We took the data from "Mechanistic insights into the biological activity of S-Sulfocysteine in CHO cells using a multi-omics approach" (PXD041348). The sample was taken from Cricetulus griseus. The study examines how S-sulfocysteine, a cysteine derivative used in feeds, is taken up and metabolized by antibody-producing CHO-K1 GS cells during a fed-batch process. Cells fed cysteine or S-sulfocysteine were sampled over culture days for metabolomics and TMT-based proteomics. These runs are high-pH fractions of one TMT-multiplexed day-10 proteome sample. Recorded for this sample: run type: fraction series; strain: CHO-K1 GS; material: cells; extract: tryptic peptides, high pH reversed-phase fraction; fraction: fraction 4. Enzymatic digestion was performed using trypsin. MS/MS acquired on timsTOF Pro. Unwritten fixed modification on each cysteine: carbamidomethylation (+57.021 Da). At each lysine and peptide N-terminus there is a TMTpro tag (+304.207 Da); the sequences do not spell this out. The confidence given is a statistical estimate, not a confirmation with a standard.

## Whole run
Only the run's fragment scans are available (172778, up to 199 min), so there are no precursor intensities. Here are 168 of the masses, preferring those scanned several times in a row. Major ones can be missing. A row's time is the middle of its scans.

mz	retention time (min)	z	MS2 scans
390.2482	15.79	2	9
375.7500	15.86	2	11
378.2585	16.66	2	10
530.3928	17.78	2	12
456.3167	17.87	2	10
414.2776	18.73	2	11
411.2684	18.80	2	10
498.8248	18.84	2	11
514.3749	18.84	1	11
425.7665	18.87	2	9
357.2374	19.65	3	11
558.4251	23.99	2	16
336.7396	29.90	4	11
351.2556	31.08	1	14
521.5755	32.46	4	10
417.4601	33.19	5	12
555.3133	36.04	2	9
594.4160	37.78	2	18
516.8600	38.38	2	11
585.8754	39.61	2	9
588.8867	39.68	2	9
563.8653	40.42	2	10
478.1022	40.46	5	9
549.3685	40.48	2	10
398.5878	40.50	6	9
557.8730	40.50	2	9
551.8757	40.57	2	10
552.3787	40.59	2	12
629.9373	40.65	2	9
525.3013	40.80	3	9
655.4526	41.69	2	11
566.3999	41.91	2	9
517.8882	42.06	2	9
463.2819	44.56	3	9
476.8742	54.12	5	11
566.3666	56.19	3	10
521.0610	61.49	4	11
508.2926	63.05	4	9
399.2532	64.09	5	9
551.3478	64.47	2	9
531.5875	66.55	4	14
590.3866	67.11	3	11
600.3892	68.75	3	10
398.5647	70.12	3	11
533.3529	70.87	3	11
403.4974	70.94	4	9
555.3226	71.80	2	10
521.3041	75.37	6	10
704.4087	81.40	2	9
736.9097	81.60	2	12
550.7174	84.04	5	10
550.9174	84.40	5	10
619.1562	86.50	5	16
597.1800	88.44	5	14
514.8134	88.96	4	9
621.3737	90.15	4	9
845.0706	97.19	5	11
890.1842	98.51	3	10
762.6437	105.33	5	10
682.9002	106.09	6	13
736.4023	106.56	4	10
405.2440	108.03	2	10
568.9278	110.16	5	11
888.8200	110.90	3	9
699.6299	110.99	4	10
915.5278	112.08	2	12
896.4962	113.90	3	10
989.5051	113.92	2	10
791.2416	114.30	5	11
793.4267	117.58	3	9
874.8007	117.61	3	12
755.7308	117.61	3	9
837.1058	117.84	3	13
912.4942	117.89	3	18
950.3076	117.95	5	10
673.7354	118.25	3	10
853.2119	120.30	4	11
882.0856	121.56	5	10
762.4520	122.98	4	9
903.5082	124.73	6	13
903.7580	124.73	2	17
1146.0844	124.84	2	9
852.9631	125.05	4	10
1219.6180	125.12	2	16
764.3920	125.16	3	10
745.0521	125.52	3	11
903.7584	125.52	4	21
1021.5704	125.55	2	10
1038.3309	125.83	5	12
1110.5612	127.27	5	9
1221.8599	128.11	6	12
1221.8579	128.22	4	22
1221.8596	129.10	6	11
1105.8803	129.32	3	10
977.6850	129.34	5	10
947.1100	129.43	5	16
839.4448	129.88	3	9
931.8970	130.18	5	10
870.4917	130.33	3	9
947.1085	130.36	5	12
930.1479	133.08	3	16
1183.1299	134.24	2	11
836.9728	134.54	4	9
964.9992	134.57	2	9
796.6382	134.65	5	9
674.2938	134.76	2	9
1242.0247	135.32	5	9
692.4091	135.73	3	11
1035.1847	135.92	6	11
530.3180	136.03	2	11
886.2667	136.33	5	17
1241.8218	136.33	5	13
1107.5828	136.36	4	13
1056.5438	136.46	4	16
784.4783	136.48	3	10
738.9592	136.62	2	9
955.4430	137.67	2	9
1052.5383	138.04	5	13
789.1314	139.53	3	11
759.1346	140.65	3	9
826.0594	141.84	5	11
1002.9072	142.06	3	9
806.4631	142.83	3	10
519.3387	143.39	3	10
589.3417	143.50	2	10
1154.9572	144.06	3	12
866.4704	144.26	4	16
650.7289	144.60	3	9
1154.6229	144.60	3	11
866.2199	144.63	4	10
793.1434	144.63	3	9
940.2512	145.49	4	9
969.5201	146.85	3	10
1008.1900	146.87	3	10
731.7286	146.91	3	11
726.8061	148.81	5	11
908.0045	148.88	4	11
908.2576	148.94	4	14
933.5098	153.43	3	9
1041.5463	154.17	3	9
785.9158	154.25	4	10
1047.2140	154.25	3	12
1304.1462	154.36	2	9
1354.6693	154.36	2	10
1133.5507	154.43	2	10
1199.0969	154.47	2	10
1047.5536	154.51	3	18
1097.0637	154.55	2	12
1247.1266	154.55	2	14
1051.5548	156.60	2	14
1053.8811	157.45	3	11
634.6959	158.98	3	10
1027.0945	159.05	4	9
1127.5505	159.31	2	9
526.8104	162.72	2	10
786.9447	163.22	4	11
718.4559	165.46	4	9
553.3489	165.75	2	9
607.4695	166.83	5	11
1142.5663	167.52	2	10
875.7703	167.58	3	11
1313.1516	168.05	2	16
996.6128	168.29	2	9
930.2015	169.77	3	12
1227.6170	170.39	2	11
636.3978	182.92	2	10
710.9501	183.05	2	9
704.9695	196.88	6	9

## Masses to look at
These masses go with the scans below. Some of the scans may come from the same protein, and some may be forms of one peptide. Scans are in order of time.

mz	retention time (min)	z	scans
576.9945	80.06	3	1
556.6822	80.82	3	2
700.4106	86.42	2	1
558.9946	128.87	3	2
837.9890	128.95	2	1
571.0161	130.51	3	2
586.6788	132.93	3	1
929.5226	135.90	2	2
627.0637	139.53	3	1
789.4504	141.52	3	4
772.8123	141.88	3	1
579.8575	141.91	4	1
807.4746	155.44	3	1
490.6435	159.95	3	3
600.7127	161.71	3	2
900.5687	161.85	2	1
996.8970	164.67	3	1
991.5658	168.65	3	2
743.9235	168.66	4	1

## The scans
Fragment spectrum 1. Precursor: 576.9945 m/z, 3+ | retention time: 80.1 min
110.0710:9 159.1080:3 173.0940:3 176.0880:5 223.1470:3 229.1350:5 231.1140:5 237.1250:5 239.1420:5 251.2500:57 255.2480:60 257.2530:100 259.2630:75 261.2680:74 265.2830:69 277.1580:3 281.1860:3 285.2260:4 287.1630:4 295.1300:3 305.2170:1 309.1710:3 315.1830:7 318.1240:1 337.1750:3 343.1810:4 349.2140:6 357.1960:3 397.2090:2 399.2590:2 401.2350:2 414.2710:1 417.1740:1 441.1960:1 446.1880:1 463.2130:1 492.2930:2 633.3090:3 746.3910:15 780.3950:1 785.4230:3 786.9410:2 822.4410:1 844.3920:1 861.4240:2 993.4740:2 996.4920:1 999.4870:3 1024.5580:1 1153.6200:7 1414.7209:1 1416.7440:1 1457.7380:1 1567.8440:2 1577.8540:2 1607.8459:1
Putative peptide: MKDLGIQCR
Assignment confidence: leaning
Ion assignments: 463.2130 = y3, 633.3090 = y5, 746.3910 = y6, 861.4240 = y7, 492.2930 = b3^2+, 318.1240 = y2-NH3, 446.1880 = y3-NH3, 844.3920 = y7-NH3

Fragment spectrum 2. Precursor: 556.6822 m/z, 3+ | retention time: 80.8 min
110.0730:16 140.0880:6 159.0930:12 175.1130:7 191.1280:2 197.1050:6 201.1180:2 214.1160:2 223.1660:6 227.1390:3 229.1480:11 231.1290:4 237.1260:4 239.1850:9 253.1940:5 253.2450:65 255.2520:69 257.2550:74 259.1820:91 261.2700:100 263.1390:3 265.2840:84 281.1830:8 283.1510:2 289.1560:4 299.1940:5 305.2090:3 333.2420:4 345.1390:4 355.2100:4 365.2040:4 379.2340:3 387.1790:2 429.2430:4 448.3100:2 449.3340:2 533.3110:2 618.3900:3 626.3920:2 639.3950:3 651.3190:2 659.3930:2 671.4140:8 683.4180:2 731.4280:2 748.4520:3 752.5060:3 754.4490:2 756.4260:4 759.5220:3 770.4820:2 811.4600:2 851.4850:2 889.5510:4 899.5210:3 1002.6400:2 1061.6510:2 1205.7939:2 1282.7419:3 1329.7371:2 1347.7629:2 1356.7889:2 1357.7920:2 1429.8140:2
Putative peptide: no confident match

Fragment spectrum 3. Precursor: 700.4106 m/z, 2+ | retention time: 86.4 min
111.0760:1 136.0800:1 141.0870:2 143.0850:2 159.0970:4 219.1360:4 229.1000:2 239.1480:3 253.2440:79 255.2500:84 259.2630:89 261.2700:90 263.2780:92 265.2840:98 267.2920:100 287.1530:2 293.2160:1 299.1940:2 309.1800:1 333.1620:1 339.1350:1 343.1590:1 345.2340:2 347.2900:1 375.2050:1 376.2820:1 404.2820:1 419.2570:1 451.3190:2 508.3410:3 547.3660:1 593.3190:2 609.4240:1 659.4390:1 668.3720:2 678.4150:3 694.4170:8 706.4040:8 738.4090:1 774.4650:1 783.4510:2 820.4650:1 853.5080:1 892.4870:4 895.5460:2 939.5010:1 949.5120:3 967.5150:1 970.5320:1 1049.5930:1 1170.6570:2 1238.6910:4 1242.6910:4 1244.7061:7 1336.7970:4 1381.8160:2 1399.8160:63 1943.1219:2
Putative peptide: GGSSIWGK
Assignment confidence: fairly confident
Ion assignments: 451.3190 = y1, 508.3410 = y2, 694.4170 = y3, 419.2570 = b2, 593.3190 = b4, 706.4040 = b5, 892.4870 = b6, 949.5120 = b7, 1399.8160 = precursor

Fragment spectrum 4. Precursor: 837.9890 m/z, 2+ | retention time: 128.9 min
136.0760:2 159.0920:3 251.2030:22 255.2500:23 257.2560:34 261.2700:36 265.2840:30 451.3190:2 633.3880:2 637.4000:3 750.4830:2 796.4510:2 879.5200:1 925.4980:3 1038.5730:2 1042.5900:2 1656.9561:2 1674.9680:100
Putative peptide: GTGLYELWK
Assignment confidence: fairly confident
Ion assignments: 451.3190 = y1, 637.4000 = y2, 750.4830 = y3, 879.5200 = y4, 1042.5900 = y5, 633.3880 = b4, 796.4510 = b5, 925.4980 = b6, 1038.5730 = b7, 1674.9680 = precursor, 136.0760 = imm(Y), 159.0920 = imm(W)

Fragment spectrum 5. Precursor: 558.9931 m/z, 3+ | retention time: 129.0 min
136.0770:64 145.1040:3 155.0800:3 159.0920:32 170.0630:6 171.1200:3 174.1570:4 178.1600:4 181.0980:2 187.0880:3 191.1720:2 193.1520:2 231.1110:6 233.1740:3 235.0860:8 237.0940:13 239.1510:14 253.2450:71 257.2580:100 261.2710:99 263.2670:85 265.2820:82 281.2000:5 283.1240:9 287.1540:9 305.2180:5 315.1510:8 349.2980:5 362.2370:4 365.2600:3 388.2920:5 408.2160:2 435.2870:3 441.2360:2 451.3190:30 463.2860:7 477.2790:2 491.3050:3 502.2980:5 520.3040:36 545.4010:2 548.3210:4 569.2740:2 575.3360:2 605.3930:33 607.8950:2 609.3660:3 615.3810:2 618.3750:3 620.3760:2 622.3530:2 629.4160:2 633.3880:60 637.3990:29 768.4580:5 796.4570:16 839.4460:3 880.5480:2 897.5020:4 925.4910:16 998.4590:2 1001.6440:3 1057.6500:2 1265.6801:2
The same neutral mass as scan 4, at another charge and at about the same time. Recurring here: that scan's b4, b5, b6, y1 and y2.
Putative peptide: GTGLYELWK
Assignment confidence: confident
Ion assignments: 451.3190 = y1, 637.3990 = y2, 362.2370 = b1, 463.2860 = b2, 520.3040 = b3, 633.3880 = b4, 796.4570 = b5, 925.4910 = b6, 620.3760 = y2-NH3, 502.2980 = b3-H2O, 615.3810 = b4-H2O, 435.2870 = a2, 605.3930 = a4, 768.4580 = a5, 897.5020 = a6, 136.0770 = imm(Y), 159.0920 = imm(W)

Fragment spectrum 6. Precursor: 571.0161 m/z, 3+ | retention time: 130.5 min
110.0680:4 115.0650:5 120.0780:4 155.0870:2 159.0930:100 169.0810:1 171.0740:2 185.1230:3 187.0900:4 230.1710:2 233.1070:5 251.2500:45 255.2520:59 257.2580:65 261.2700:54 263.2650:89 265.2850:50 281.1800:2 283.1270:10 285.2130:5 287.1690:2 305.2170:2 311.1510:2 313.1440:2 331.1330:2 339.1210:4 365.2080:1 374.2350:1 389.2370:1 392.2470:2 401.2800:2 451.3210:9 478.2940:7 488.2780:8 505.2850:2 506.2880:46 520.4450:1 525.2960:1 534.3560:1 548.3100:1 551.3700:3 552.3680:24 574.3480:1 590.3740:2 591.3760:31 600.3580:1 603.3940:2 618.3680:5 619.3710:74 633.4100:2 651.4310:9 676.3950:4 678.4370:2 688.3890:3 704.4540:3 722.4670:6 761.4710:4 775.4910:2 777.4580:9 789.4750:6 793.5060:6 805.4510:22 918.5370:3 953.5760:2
Putative peptide: SNIWLAAVTK
Assignment confidence: confident
Ion assignments: 451.3210 = y1, 552.3680 = y2, 651.4310 = y3, 722.4670 = y4, 793.5060 = y5, 603.3940 = y8^2+, 392.2470 = b1, 506.2880 = b2, 619.3710 = b3, 805.4510 = b4, 918.5370 = b5, 534.3560 = y2-H2O, 704.4540 = y4-H2O, 775.4910 = y5-H2O, 488.2780 = b2-H2O, 478.2940 = a2, 591.3760 = a3, 777.4580 = a4, 159.0930 = imm(W)

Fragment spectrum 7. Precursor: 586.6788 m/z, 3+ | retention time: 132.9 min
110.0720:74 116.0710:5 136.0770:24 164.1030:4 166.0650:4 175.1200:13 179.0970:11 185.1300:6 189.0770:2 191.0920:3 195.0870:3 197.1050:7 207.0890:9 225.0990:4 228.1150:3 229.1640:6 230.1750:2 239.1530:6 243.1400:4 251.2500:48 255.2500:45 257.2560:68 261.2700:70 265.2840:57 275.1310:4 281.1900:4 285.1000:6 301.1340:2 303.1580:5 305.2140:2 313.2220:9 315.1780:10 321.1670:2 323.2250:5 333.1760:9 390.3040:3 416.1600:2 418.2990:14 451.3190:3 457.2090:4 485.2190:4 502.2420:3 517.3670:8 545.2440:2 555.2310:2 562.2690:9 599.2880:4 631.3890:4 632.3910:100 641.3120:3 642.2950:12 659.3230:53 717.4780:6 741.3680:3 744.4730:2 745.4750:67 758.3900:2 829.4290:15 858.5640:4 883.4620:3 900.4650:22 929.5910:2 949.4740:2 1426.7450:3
Putative peptide: LVDIIAAVPSHYR
Assignment confidence: confident
Ion assignments: 175.1200 = y1, 562.2690 = y4, 659.3230 = y5, 758.3900 = y6, 829.4290 = y7, 900.4650 = y8, 418.2990 = b1, 517.3670 = b2, 632.3910 = b3, 745.4750 = b4, 858.5640 = b5, 929.5910 = b6, 545.2440 = y4-NH3, 641.3120 = y5-H2O, 642.2950 = y5-NH3, 741.3680 = y6-NH3, 390.3040 = a1, 717.4780 = a4, 207.0890 = int SH-H2O, 225.0990 = int SH, 110.0720 = imm(H), 136.0770 = imm(Y), 305.2140 = cleaved tag

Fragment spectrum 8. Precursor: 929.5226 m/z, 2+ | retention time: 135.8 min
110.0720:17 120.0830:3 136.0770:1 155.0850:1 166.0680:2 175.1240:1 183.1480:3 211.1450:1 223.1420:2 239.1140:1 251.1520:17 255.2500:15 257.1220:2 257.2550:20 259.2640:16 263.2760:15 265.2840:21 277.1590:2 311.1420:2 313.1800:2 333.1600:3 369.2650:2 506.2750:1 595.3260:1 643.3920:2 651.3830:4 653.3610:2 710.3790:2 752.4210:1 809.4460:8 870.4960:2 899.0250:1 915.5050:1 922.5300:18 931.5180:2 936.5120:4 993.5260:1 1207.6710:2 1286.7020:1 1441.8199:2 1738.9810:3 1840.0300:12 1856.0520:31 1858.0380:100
Putative peptide: NSFGVIPSTPLAIHT
Assignment confidence: confident
Ion assignments: 257.1220 = y2, 651.3830 = y6, 752.4210 = y7, 936.5120 = y9, 653.3610 = b3, 710.3790 = b4, 809.4460 = b5, 922.5300 = b6, 1207.6710 = b9, 1738.9810 = b14, 239.1140 = y2-H2O, 1286.7020 = b10-H2O, 1858.0380 = precursor, 110.0720 = imm(H), 120.0830 = imm(F)

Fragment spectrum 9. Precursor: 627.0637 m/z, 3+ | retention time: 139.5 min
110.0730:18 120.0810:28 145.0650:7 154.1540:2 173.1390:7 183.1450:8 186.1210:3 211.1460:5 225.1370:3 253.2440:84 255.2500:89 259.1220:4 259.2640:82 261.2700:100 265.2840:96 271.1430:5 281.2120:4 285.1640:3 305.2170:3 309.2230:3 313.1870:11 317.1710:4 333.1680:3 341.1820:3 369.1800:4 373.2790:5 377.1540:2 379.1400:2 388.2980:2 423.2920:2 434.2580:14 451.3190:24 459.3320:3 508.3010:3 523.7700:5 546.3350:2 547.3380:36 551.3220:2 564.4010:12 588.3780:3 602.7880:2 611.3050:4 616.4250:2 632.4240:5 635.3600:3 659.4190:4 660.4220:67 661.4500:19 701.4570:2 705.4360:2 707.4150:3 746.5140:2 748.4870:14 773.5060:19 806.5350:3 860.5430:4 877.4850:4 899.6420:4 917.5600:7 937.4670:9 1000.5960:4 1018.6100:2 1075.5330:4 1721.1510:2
Putative peptide: ELILSGTLSPIK
Assignment confidence: confident
Ion assignments: 451.3190 = y1, 564.4010 = y2, 661.4500 = y3, 748.4870 = y4, 434.2580 = b1, 547.3380 = b2, 660.4220 = b3, 773.5060 = b4, 860.5430 = b5, 917.5600 = b6, 1018.6100 = b7, 1000.5960 = b7-H2O, 632.4240 = a3

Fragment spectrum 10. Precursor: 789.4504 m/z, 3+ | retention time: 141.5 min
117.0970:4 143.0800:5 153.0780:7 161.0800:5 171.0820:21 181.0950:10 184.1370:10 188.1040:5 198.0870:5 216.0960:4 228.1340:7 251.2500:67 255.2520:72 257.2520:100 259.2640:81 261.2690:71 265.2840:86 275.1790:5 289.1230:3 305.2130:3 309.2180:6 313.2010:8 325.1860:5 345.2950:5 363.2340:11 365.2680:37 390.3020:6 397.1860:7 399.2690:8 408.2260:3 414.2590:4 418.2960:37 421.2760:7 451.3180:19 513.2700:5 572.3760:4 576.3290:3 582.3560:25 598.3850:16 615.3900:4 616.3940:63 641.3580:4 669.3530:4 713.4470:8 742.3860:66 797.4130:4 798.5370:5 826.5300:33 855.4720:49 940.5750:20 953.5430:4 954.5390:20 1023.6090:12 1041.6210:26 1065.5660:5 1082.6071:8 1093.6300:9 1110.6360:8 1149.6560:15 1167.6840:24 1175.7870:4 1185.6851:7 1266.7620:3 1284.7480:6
Putative peptide: IPTPLNTSGVQVICMK
Assignment confidence: confident
Ion assignments: 451.3180 = y1, 582.3560 = y2, 742.3860 = y3, 855.4720 = y4, 954.5390 = y5, 1082.6071 = y6, 418.2960 = b1, 616.3940 = b3, 713.4470 = b4, 826.5300 = b5, 940.5750 = b6, 1041.6210 = b7, 1185.6851 = b9, 1284.7480 = b10, 1065.5660 = y6-NH3, 598.3850 = b3-H2O, 1023.6090 = b7-H2O, 1110.6360 = b8-H2O, 390.3020 = a1, 798.5370 = a5, 325.1860 = int PLN, 305.2130 = cleaved tag

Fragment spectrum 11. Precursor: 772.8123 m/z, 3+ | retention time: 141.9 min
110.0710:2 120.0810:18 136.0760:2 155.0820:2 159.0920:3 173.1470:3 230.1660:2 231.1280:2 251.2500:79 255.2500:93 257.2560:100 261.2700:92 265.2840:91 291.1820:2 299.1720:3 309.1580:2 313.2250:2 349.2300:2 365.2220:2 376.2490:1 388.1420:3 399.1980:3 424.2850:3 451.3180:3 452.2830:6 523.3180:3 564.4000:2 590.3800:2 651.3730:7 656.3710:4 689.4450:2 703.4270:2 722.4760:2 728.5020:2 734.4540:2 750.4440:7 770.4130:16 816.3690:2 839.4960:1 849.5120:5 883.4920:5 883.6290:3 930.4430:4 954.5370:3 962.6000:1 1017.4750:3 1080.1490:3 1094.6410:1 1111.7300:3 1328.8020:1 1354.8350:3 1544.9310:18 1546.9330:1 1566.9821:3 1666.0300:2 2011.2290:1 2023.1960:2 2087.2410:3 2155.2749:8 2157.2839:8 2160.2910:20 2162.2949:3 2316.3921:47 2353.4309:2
Putative peptide: FAQVVLQDLDKK
Assignment confidence: fairly confident
Ion assignments: 451.3180 = y1, 883.6290 = y2, 1111.7300 = y4, 1354.8350 = y6, 734.4540 = y7^2+, 1566.9821 = y8, 1666.0300 = y9, 452.2830 = b1, 523.3180 = b2, 651.3730 = b3, 750.4440 = b4, 849.5120 = b5, 962.6000 = b6, 424.2850 = a1, 2316.3921 = precursor, 120.0810 = imm(F)
Apparently also in the isolation window: FFGNLAVMDSPQQICER, charge 3, m/z 772.72; its peaks: 656.3710 = b3, 770.4130 = b4, 883.4920 = b5, 930.4430 = y7, 954.5370 = b6, 1017.4750 = y8

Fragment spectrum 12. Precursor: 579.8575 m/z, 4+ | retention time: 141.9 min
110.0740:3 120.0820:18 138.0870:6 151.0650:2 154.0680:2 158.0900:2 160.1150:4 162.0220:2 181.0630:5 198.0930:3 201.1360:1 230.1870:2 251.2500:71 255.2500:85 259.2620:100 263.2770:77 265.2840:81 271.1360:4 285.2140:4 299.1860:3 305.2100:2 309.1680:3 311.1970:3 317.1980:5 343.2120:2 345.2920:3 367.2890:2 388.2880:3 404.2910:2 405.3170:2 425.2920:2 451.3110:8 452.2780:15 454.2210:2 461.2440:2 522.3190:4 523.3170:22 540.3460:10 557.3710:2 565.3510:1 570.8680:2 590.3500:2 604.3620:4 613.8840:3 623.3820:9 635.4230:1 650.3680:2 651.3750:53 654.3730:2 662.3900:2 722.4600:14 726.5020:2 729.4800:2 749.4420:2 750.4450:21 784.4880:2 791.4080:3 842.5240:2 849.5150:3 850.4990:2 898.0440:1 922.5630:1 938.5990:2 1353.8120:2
The same neutral mass as scan 11, in a different charge state and at about the same time. The peaks in common include that scan's b1, b2, b3, b4, b5 and y1.
Putative peptide: FAQVVLQDLDKK
Assignment confidence: confident
Ion assignments: 451.3110 = y1, 613.8840 = y5^2+, 452.2780 = b1, 523.3170 = b2, 651.3750 = b3, 750.4450 = b4, 849.5150 = b5, 623.3820 = a3, 120.0820 = imm(F), 305.2100 = cleaved tag

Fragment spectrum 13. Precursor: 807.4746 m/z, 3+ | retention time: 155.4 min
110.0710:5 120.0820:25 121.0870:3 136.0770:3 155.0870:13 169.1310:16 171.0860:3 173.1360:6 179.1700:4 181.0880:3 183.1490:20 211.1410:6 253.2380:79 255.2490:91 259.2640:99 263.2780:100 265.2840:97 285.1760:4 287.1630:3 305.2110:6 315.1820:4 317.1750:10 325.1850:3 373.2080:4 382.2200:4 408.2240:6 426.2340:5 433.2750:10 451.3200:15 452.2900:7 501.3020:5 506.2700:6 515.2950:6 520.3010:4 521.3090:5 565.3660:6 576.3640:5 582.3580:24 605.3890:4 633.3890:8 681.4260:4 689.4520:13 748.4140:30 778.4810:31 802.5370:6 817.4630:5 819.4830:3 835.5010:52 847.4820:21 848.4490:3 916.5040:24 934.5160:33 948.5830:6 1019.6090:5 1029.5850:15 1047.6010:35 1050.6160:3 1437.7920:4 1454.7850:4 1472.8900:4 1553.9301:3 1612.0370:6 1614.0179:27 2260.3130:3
Putative peptide: QSIDVSLPLNTLGPVMK
Assignment confidence: confident
Ion assignments: 451.3200 = y1, 582.3580 = y2, 681.4260 = y3, 778.4810 = y4, 835.5010 = y5, 948.5830 = y6, 433.2750 = b1, 520.3010 = b2, 633.3890 = b3, 748.4140 = b4, 847.4820 = b5, 934.5160 = b6, 1047.6010 = b7, 916.5040 = b6-H2O, 1029.5850 = b7-H2O, 605.3890 = a3, 819.4830 = a5, 1019.6090 = a7, 325.1850 = int PLN, 426.2340 = int PLNT, 305.2110 = cleaved tag

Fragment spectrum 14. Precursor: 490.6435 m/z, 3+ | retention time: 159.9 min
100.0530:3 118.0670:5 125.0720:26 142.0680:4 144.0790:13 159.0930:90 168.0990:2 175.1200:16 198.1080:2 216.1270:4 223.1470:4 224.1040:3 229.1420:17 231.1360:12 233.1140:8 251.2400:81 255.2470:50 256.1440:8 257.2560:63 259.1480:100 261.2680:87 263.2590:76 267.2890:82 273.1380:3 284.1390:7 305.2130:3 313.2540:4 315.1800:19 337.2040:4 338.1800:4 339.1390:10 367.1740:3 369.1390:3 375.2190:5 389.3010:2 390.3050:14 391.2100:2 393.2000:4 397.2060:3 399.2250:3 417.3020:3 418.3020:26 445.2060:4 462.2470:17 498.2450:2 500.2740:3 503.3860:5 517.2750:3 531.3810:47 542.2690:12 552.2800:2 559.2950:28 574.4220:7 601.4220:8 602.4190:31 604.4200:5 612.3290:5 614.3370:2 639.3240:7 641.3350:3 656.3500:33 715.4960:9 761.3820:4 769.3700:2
Putative peptide: ILALVPPWTR
Assignment confidence: confident
Ion assignments: 175.1200 = y1, 462.2470 = y3, 559.2950 = y4, 656.3500 = y5, 418.3020 = b1, 531.3810 = b2, 602.4190 = b3, 715.4960 = b4, 542.2690 = y4-NH3, 639.3240 = y5-NH3, 390.3050 = a1, 503.3860 = a2, 574.4220 = a3, 159.0930 = imm(W), 305.2130 = cleaved tag

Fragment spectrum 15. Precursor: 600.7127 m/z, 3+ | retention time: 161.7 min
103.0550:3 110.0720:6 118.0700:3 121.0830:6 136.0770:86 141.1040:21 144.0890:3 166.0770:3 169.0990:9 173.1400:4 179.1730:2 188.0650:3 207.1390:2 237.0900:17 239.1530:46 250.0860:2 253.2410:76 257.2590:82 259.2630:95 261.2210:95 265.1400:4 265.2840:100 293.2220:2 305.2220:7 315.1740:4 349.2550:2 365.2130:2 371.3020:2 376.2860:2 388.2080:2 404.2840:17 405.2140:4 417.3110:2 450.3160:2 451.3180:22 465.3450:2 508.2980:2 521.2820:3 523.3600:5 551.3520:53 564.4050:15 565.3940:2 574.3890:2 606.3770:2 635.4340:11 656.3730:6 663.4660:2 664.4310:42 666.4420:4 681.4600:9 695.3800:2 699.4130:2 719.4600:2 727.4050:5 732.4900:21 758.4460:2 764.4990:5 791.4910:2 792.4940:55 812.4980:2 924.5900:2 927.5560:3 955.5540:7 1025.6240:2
Putative peptide: VFLQYLPAIK
Assignment confidence: confident
Ion assignments: 451.3180 = y1, 564.4050 = y2, 635.4340 = y3, 732.4900 = y4, 404.2840 = b1, 551.3520 = b2, 664.4310 = b3, 792.4940 = b4, 955.5540 = b5, 376.2860 = a1, 523.3600 = a2, 764.4990 = a4, 927.5560 = a5, 405.2140 = int LQY, 136.0770 = imm(Y)

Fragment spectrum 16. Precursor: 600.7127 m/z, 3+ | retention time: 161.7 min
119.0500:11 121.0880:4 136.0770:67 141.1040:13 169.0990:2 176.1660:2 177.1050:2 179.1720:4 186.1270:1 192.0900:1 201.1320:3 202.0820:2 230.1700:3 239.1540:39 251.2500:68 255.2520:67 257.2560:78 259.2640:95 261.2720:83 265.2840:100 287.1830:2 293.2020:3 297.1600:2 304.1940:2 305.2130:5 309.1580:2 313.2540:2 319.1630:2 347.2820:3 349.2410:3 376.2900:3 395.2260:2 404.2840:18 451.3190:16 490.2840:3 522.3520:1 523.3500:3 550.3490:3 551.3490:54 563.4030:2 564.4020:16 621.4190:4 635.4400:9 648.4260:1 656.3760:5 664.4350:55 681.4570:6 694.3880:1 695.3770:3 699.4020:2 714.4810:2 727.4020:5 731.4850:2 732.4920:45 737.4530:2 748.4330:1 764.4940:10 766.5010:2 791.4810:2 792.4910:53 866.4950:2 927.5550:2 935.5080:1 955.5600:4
The same precursor as scan 15 and at about the same time. Shared peaks include scan 15's b2, b3, b4, b5, y1, y2, y3 and y4.
Putative peptide: VFLQYLPAIK
Assignment confidence: confident
Ion assignments: 451.3190 = y1, 564.4020 = y2, 635.4400 = y3, 732.4920 = y4, 404.2840 = b1, 551.3490 = b2, 664.4350 = b3, 792.4910 = b4, 955.5600 = b5, 714.4810 = y4-H2O, 376.2900 = a1, 523.3500 = a2, 764.4940 = a4, 927.5550 = a5, 136.0770 = imm(Y), 305.2130 = cleaved tag

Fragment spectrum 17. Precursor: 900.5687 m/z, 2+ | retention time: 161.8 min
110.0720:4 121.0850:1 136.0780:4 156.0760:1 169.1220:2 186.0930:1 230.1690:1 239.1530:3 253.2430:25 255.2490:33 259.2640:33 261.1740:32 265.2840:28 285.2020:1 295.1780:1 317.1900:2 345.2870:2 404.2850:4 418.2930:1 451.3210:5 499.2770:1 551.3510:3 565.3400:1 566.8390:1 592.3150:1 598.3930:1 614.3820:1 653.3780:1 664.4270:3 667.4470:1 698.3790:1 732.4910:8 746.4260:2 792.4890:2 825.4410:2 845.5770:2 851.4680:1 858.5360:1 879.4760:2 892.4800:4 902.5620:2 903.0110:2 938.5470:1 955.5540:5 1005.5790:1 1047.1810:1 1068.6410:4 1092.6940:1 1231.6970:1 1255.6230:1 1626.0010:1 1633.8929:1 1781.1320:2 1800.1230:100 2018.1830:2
The same neutral mass as scan 15, at another charge and at about the same time. Shared peaks include scan 15's b1, b2, b3, b4, b5, y1 and y4.
Putative peptide: VFLQYLPAIK
Assignment confidence: fairly confident
Ion assignments: 451.3210 = y1, 732.4910 = y4, 845.5770 = y5, 404.2850 = b1, 551.3510 = b2, 664.4270 = b3, 792.4890 = b4, 955.5540 = b5, 1068.6410 = b6, 1800.1230 = precursor, 136.0780 = imm(Y)

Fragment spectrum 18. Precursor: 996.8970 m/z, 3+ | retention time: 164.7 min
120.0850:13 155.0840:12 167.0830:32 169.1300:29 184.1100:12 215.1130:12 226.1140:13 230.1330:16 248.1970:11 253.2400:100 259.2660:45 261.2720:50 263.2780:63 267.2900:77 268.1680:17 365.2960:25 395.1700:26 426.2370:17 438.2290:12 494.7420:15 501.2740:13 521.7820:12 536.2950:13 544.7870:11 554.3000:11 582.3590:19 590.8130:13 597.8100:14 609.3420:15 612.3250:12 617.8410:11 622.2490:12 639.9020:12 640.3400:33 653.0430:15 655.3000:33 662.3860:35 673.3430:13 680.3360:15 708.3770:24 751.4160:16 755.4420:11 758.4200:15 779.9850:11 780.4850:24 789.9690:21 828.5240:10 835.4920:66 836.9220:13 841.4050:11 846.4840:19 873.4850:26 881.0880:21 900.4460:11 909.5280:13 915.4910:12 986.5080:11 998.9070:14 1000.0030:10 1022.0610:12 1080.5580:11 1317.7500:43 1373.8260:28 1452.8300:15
Putative peptide: PLM[Oxidation]PNQSIDVSLPLNTLGPVMK
Assignment confidence: tentative
Ion assignments: 582.3590 = y2, 835.4920 = y5, 1373.8260 = y10, 662.3860 = b3, 873.4850 = b5

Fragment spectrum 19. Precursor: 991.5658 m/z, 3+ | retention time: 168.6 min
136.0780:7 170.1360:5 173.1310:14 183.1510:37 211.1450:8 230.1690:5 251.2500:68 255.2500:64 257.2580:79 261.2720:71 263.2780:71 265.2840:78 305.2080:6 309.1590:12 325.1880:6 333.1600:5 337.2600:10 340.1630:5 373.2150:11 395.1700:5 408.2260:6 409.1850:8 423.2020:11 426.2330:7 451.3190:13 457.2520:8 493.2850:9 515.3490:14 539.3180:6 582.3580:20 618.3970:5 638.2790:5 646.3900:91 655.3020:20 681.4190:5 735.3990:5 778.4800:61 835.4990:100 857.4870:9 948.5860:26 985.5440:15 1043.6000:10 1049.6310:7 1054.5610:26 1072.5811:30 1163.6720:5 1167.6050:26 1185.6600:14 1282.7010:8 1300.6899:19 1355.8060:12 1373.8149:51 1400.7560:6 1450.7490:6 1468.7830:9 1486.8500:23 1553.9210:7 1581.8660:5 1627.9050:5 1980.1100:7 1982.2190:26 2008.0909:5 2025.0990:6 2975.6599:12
Against scan 13, the neutral mass is about 552.27 Da heavier. Recurring here: that scan's y1, y2, y4, y5 and y6. Moved by the same mass: that scan's b1 to 985.5440 (b6 here), b2 to 1072.5811 (b7 here), b3 to 1185.6600 (b8 here), b4 to 1300.6899 (b9 here).
Putative peptide: PLMPNQSIDVSLPLNTLGPVMK
Assignment confidence: confident
Ion assignments: 451.3190 = y1, 582.3580 = y2, 778.4800 = y4, 835.4990 = y5, 948.5860 = y6, 1049.6310 = y7, 1163.6720 = y8, 1373.8149 = y10, 515.3490 = b2, 646.3900 = b3, 857.4870 = b5, 985.5440 = b6, 1072.5811 = b7, 1185.6600 = b8, 1300.6899 = b9, 2025.0990 = b16, 1355.8060 = y10-H2O, 1054.5610 = b7-H2O, 1468.7830 = b11-H2O, 1581.8660 = b12-H2O, 2008.0909 = b16-NH3, 618.3970 = a3, 1486.8500 = precursor^2+, 211.1450 = int LP, 325.1880 = int PLN, 340.1630 = int PNQ, 426.2330 = int PLNT, 539.3180 = int PLNTL, 655.3020 = int PNQSID

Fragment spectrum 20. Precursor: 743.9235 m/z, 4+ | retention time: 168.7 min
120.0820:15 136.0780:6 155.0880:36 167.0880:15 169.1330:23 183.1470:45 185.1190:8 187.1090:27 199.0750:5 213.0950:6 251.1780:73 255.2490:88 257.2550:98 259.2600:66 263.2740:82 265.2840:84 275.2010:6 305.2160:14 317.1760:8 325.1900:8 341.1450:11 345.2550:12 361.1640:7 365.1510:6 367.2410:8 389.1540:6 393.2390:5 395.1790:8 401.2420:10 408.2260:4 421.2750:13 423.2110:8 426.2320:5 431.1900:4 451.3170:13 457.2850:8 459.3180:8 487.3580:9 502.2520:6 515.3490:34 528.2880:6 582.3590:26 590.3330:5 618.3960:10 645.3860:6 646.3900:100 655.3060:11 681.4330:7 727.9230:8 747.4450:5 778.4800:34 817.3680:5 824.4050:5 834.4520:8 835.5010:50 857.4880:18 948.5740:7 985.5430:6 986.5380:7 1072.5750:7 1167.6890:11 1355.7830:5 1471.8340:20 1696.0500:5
The same neutral mass as scan 19, at another charge and at about the same time. Shared peaks include that scan's b3, b5, b6, b7, y1, y2, y4 and y5.
Putative peptide: PLMPNQSIDVSLPLNTLGPVMK
Assignment confidence: confident
Ion assignments: 451.3170 = y1, 582.3590 = y2, 681.4330 = y3, 778.4800 = y4, 835.5010 = y5, 515.3490 = b2, 646.3900 = b3, 857.4880 = b5, 985.5430 = b6, 1072.5750 = b7, 487.3580 = a2, 618.3960 = a3, 426.2320 = int PLNT, 655.3060 = int PNQSID, 305.2160 = cleaved tag, 986.5380 = b6 13C

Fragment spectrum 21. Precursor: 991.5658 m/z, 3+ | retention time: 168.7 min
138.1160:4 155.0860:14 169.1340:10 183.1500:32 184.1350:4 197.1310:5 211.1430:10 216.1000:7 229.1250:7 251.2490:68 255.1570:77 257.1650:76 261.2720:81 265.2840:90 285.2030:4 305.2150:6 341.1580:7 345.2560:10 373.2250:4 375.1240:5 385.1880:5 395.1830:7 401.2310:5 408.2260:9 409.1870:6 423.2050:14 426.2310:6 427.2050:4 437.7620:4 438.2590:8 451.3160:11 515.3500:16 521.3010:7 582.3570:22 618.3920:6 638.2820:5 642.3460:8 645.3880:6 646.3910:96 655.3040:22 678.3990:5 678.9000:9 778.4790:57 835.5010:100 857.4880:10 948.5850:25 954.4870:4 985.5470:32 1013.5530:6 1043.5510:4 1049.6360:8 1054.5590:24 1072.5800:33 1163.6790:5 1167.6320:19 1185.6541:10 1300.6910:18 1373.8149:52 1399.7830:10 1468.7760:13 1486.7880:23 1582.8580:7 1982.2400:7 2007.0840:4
The same precursor as scan 19 and at about the same time. The peaks in common include scan 19's y1, y2, y4, y5, y6, y7, y8 and y10.
Putative peptide: PLMPNQSIDVSLPLNTLGPVMK
Assignment confidence: confident
Ion assignments: 451.3160 = y1, 582.3570 = y2, 778.4790 = y4, 835.5010 = y5, 948.5850 = y6, 1049.6360 = y7, 1163.6790 = y8, 1373.8149 = y10, 515.3500 = b2, 646.3910 = b3, 857.4880 = b5, 985.5470 = b6, 1072.5800 = b7, 1185.6541 = b8, 1300.6910 = b9, 1486.7880 = b11, 678.3990 = y10-H2O^2+, 678.9000 = y10-NH3^2+, 1054.5590 = b7-H2O, 1468.7760 = b11-H2O, 1582.8580 = b12-NH3, 2007.0840 = b16-H2O, 618.3920 = a3, 183.1500 = int LP-CO, 211.1430 = int LP, 385.1880 = int GPVM, 426.2310 = int PLNT, 655.3040 = int PNQSID, 305.2150 = cleaved tag

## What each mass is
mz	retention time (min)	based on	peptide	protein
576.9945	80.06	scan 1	MKDLGIQCR (uncertain)	Elp3, if the peptide is right
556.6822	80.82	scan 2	unassigned	-
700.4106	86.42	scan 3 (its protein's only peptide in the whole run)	GGSSIWGK	Ppil3 (rests on one peptide)
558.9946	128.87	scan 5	GTGLYELWK	Elp3
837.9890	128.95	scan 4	GTGLYELWK	Elp3
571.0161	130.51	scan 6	SNIWLAAVTK	Ap2m1
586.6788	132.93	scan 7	LVDIIAAVPSHYR	Elp3
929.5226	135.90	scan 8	NSFGVIPSTPLAIHT	AP-1 complex subunit beta-1-like isoform 1 (A0A061I0H5)
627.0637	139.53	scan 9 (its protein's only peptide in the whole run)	ELILSGTLSPIK	Protein prenyltransferase alpha subunit repeat-containing protein 1 (A0A061II86) (rests on one peptide)
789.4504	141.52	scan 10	IPTPLNTSGVQVICMK	Ap2m1
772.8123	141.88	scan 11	FAQVVLQDLDKK	Hspa14
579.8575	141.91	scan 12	FAQVVLQDLDKK	Hspa14
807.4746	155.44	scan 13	QSIDVSLPLNTLGPVMK	AP-1 complex subunit beta-1-like isoform 1 (A0A061I0H5)
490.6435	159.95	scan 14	ILALVPPWTR	Elp3
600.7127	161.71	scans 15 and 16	VFLQYLPAIK	GNA13
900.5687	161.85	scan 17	VFLQYLPAIK	GNA13
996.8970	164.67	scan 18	PLM[Oxidation]PNQSIDVSLPLNTLGPVMK (uncertain)	AP-1 complex subunit beta-1-like isoform 1 (A0A061I0H5), if the peptide is right
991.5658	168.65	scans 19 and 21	PLMPNQSIDVSLPLNTLGPVMK	AP-1 complex subunit beta-1-like isoform 1 (A0A061I0H5)
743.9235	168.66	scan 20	PLMPNQSIDVSLPLNTLGPVMK	AP-1 complex subunit beta-1-like isoform 1 (A0A061I0H5)

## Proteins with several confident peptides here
- Scans 4, 5, 7 and 14: 3 peptides of Elongator complex protein 3 (Elp3, G3I6L2). These scans cover residues 66-78, 334-342 and 361-370 of its 556 residues. Scan 1 may belong here too.
- Scans 6 and 10: 2 peptides of AP-2 complex subunit mu (Ap2m1, A0A8C2LUE8). These scans cover residues 61-70 and 324-339 of its 435 residues.
- Scans 8, 13, 19, 20 and 21: 3 peptides of AP-1 complex subunit beta-1-like isoform 1 (H671_7g18640, A0A061I0H5). These scans cover residues 774-810 of its 978 residues. Scan 18 may belong here too.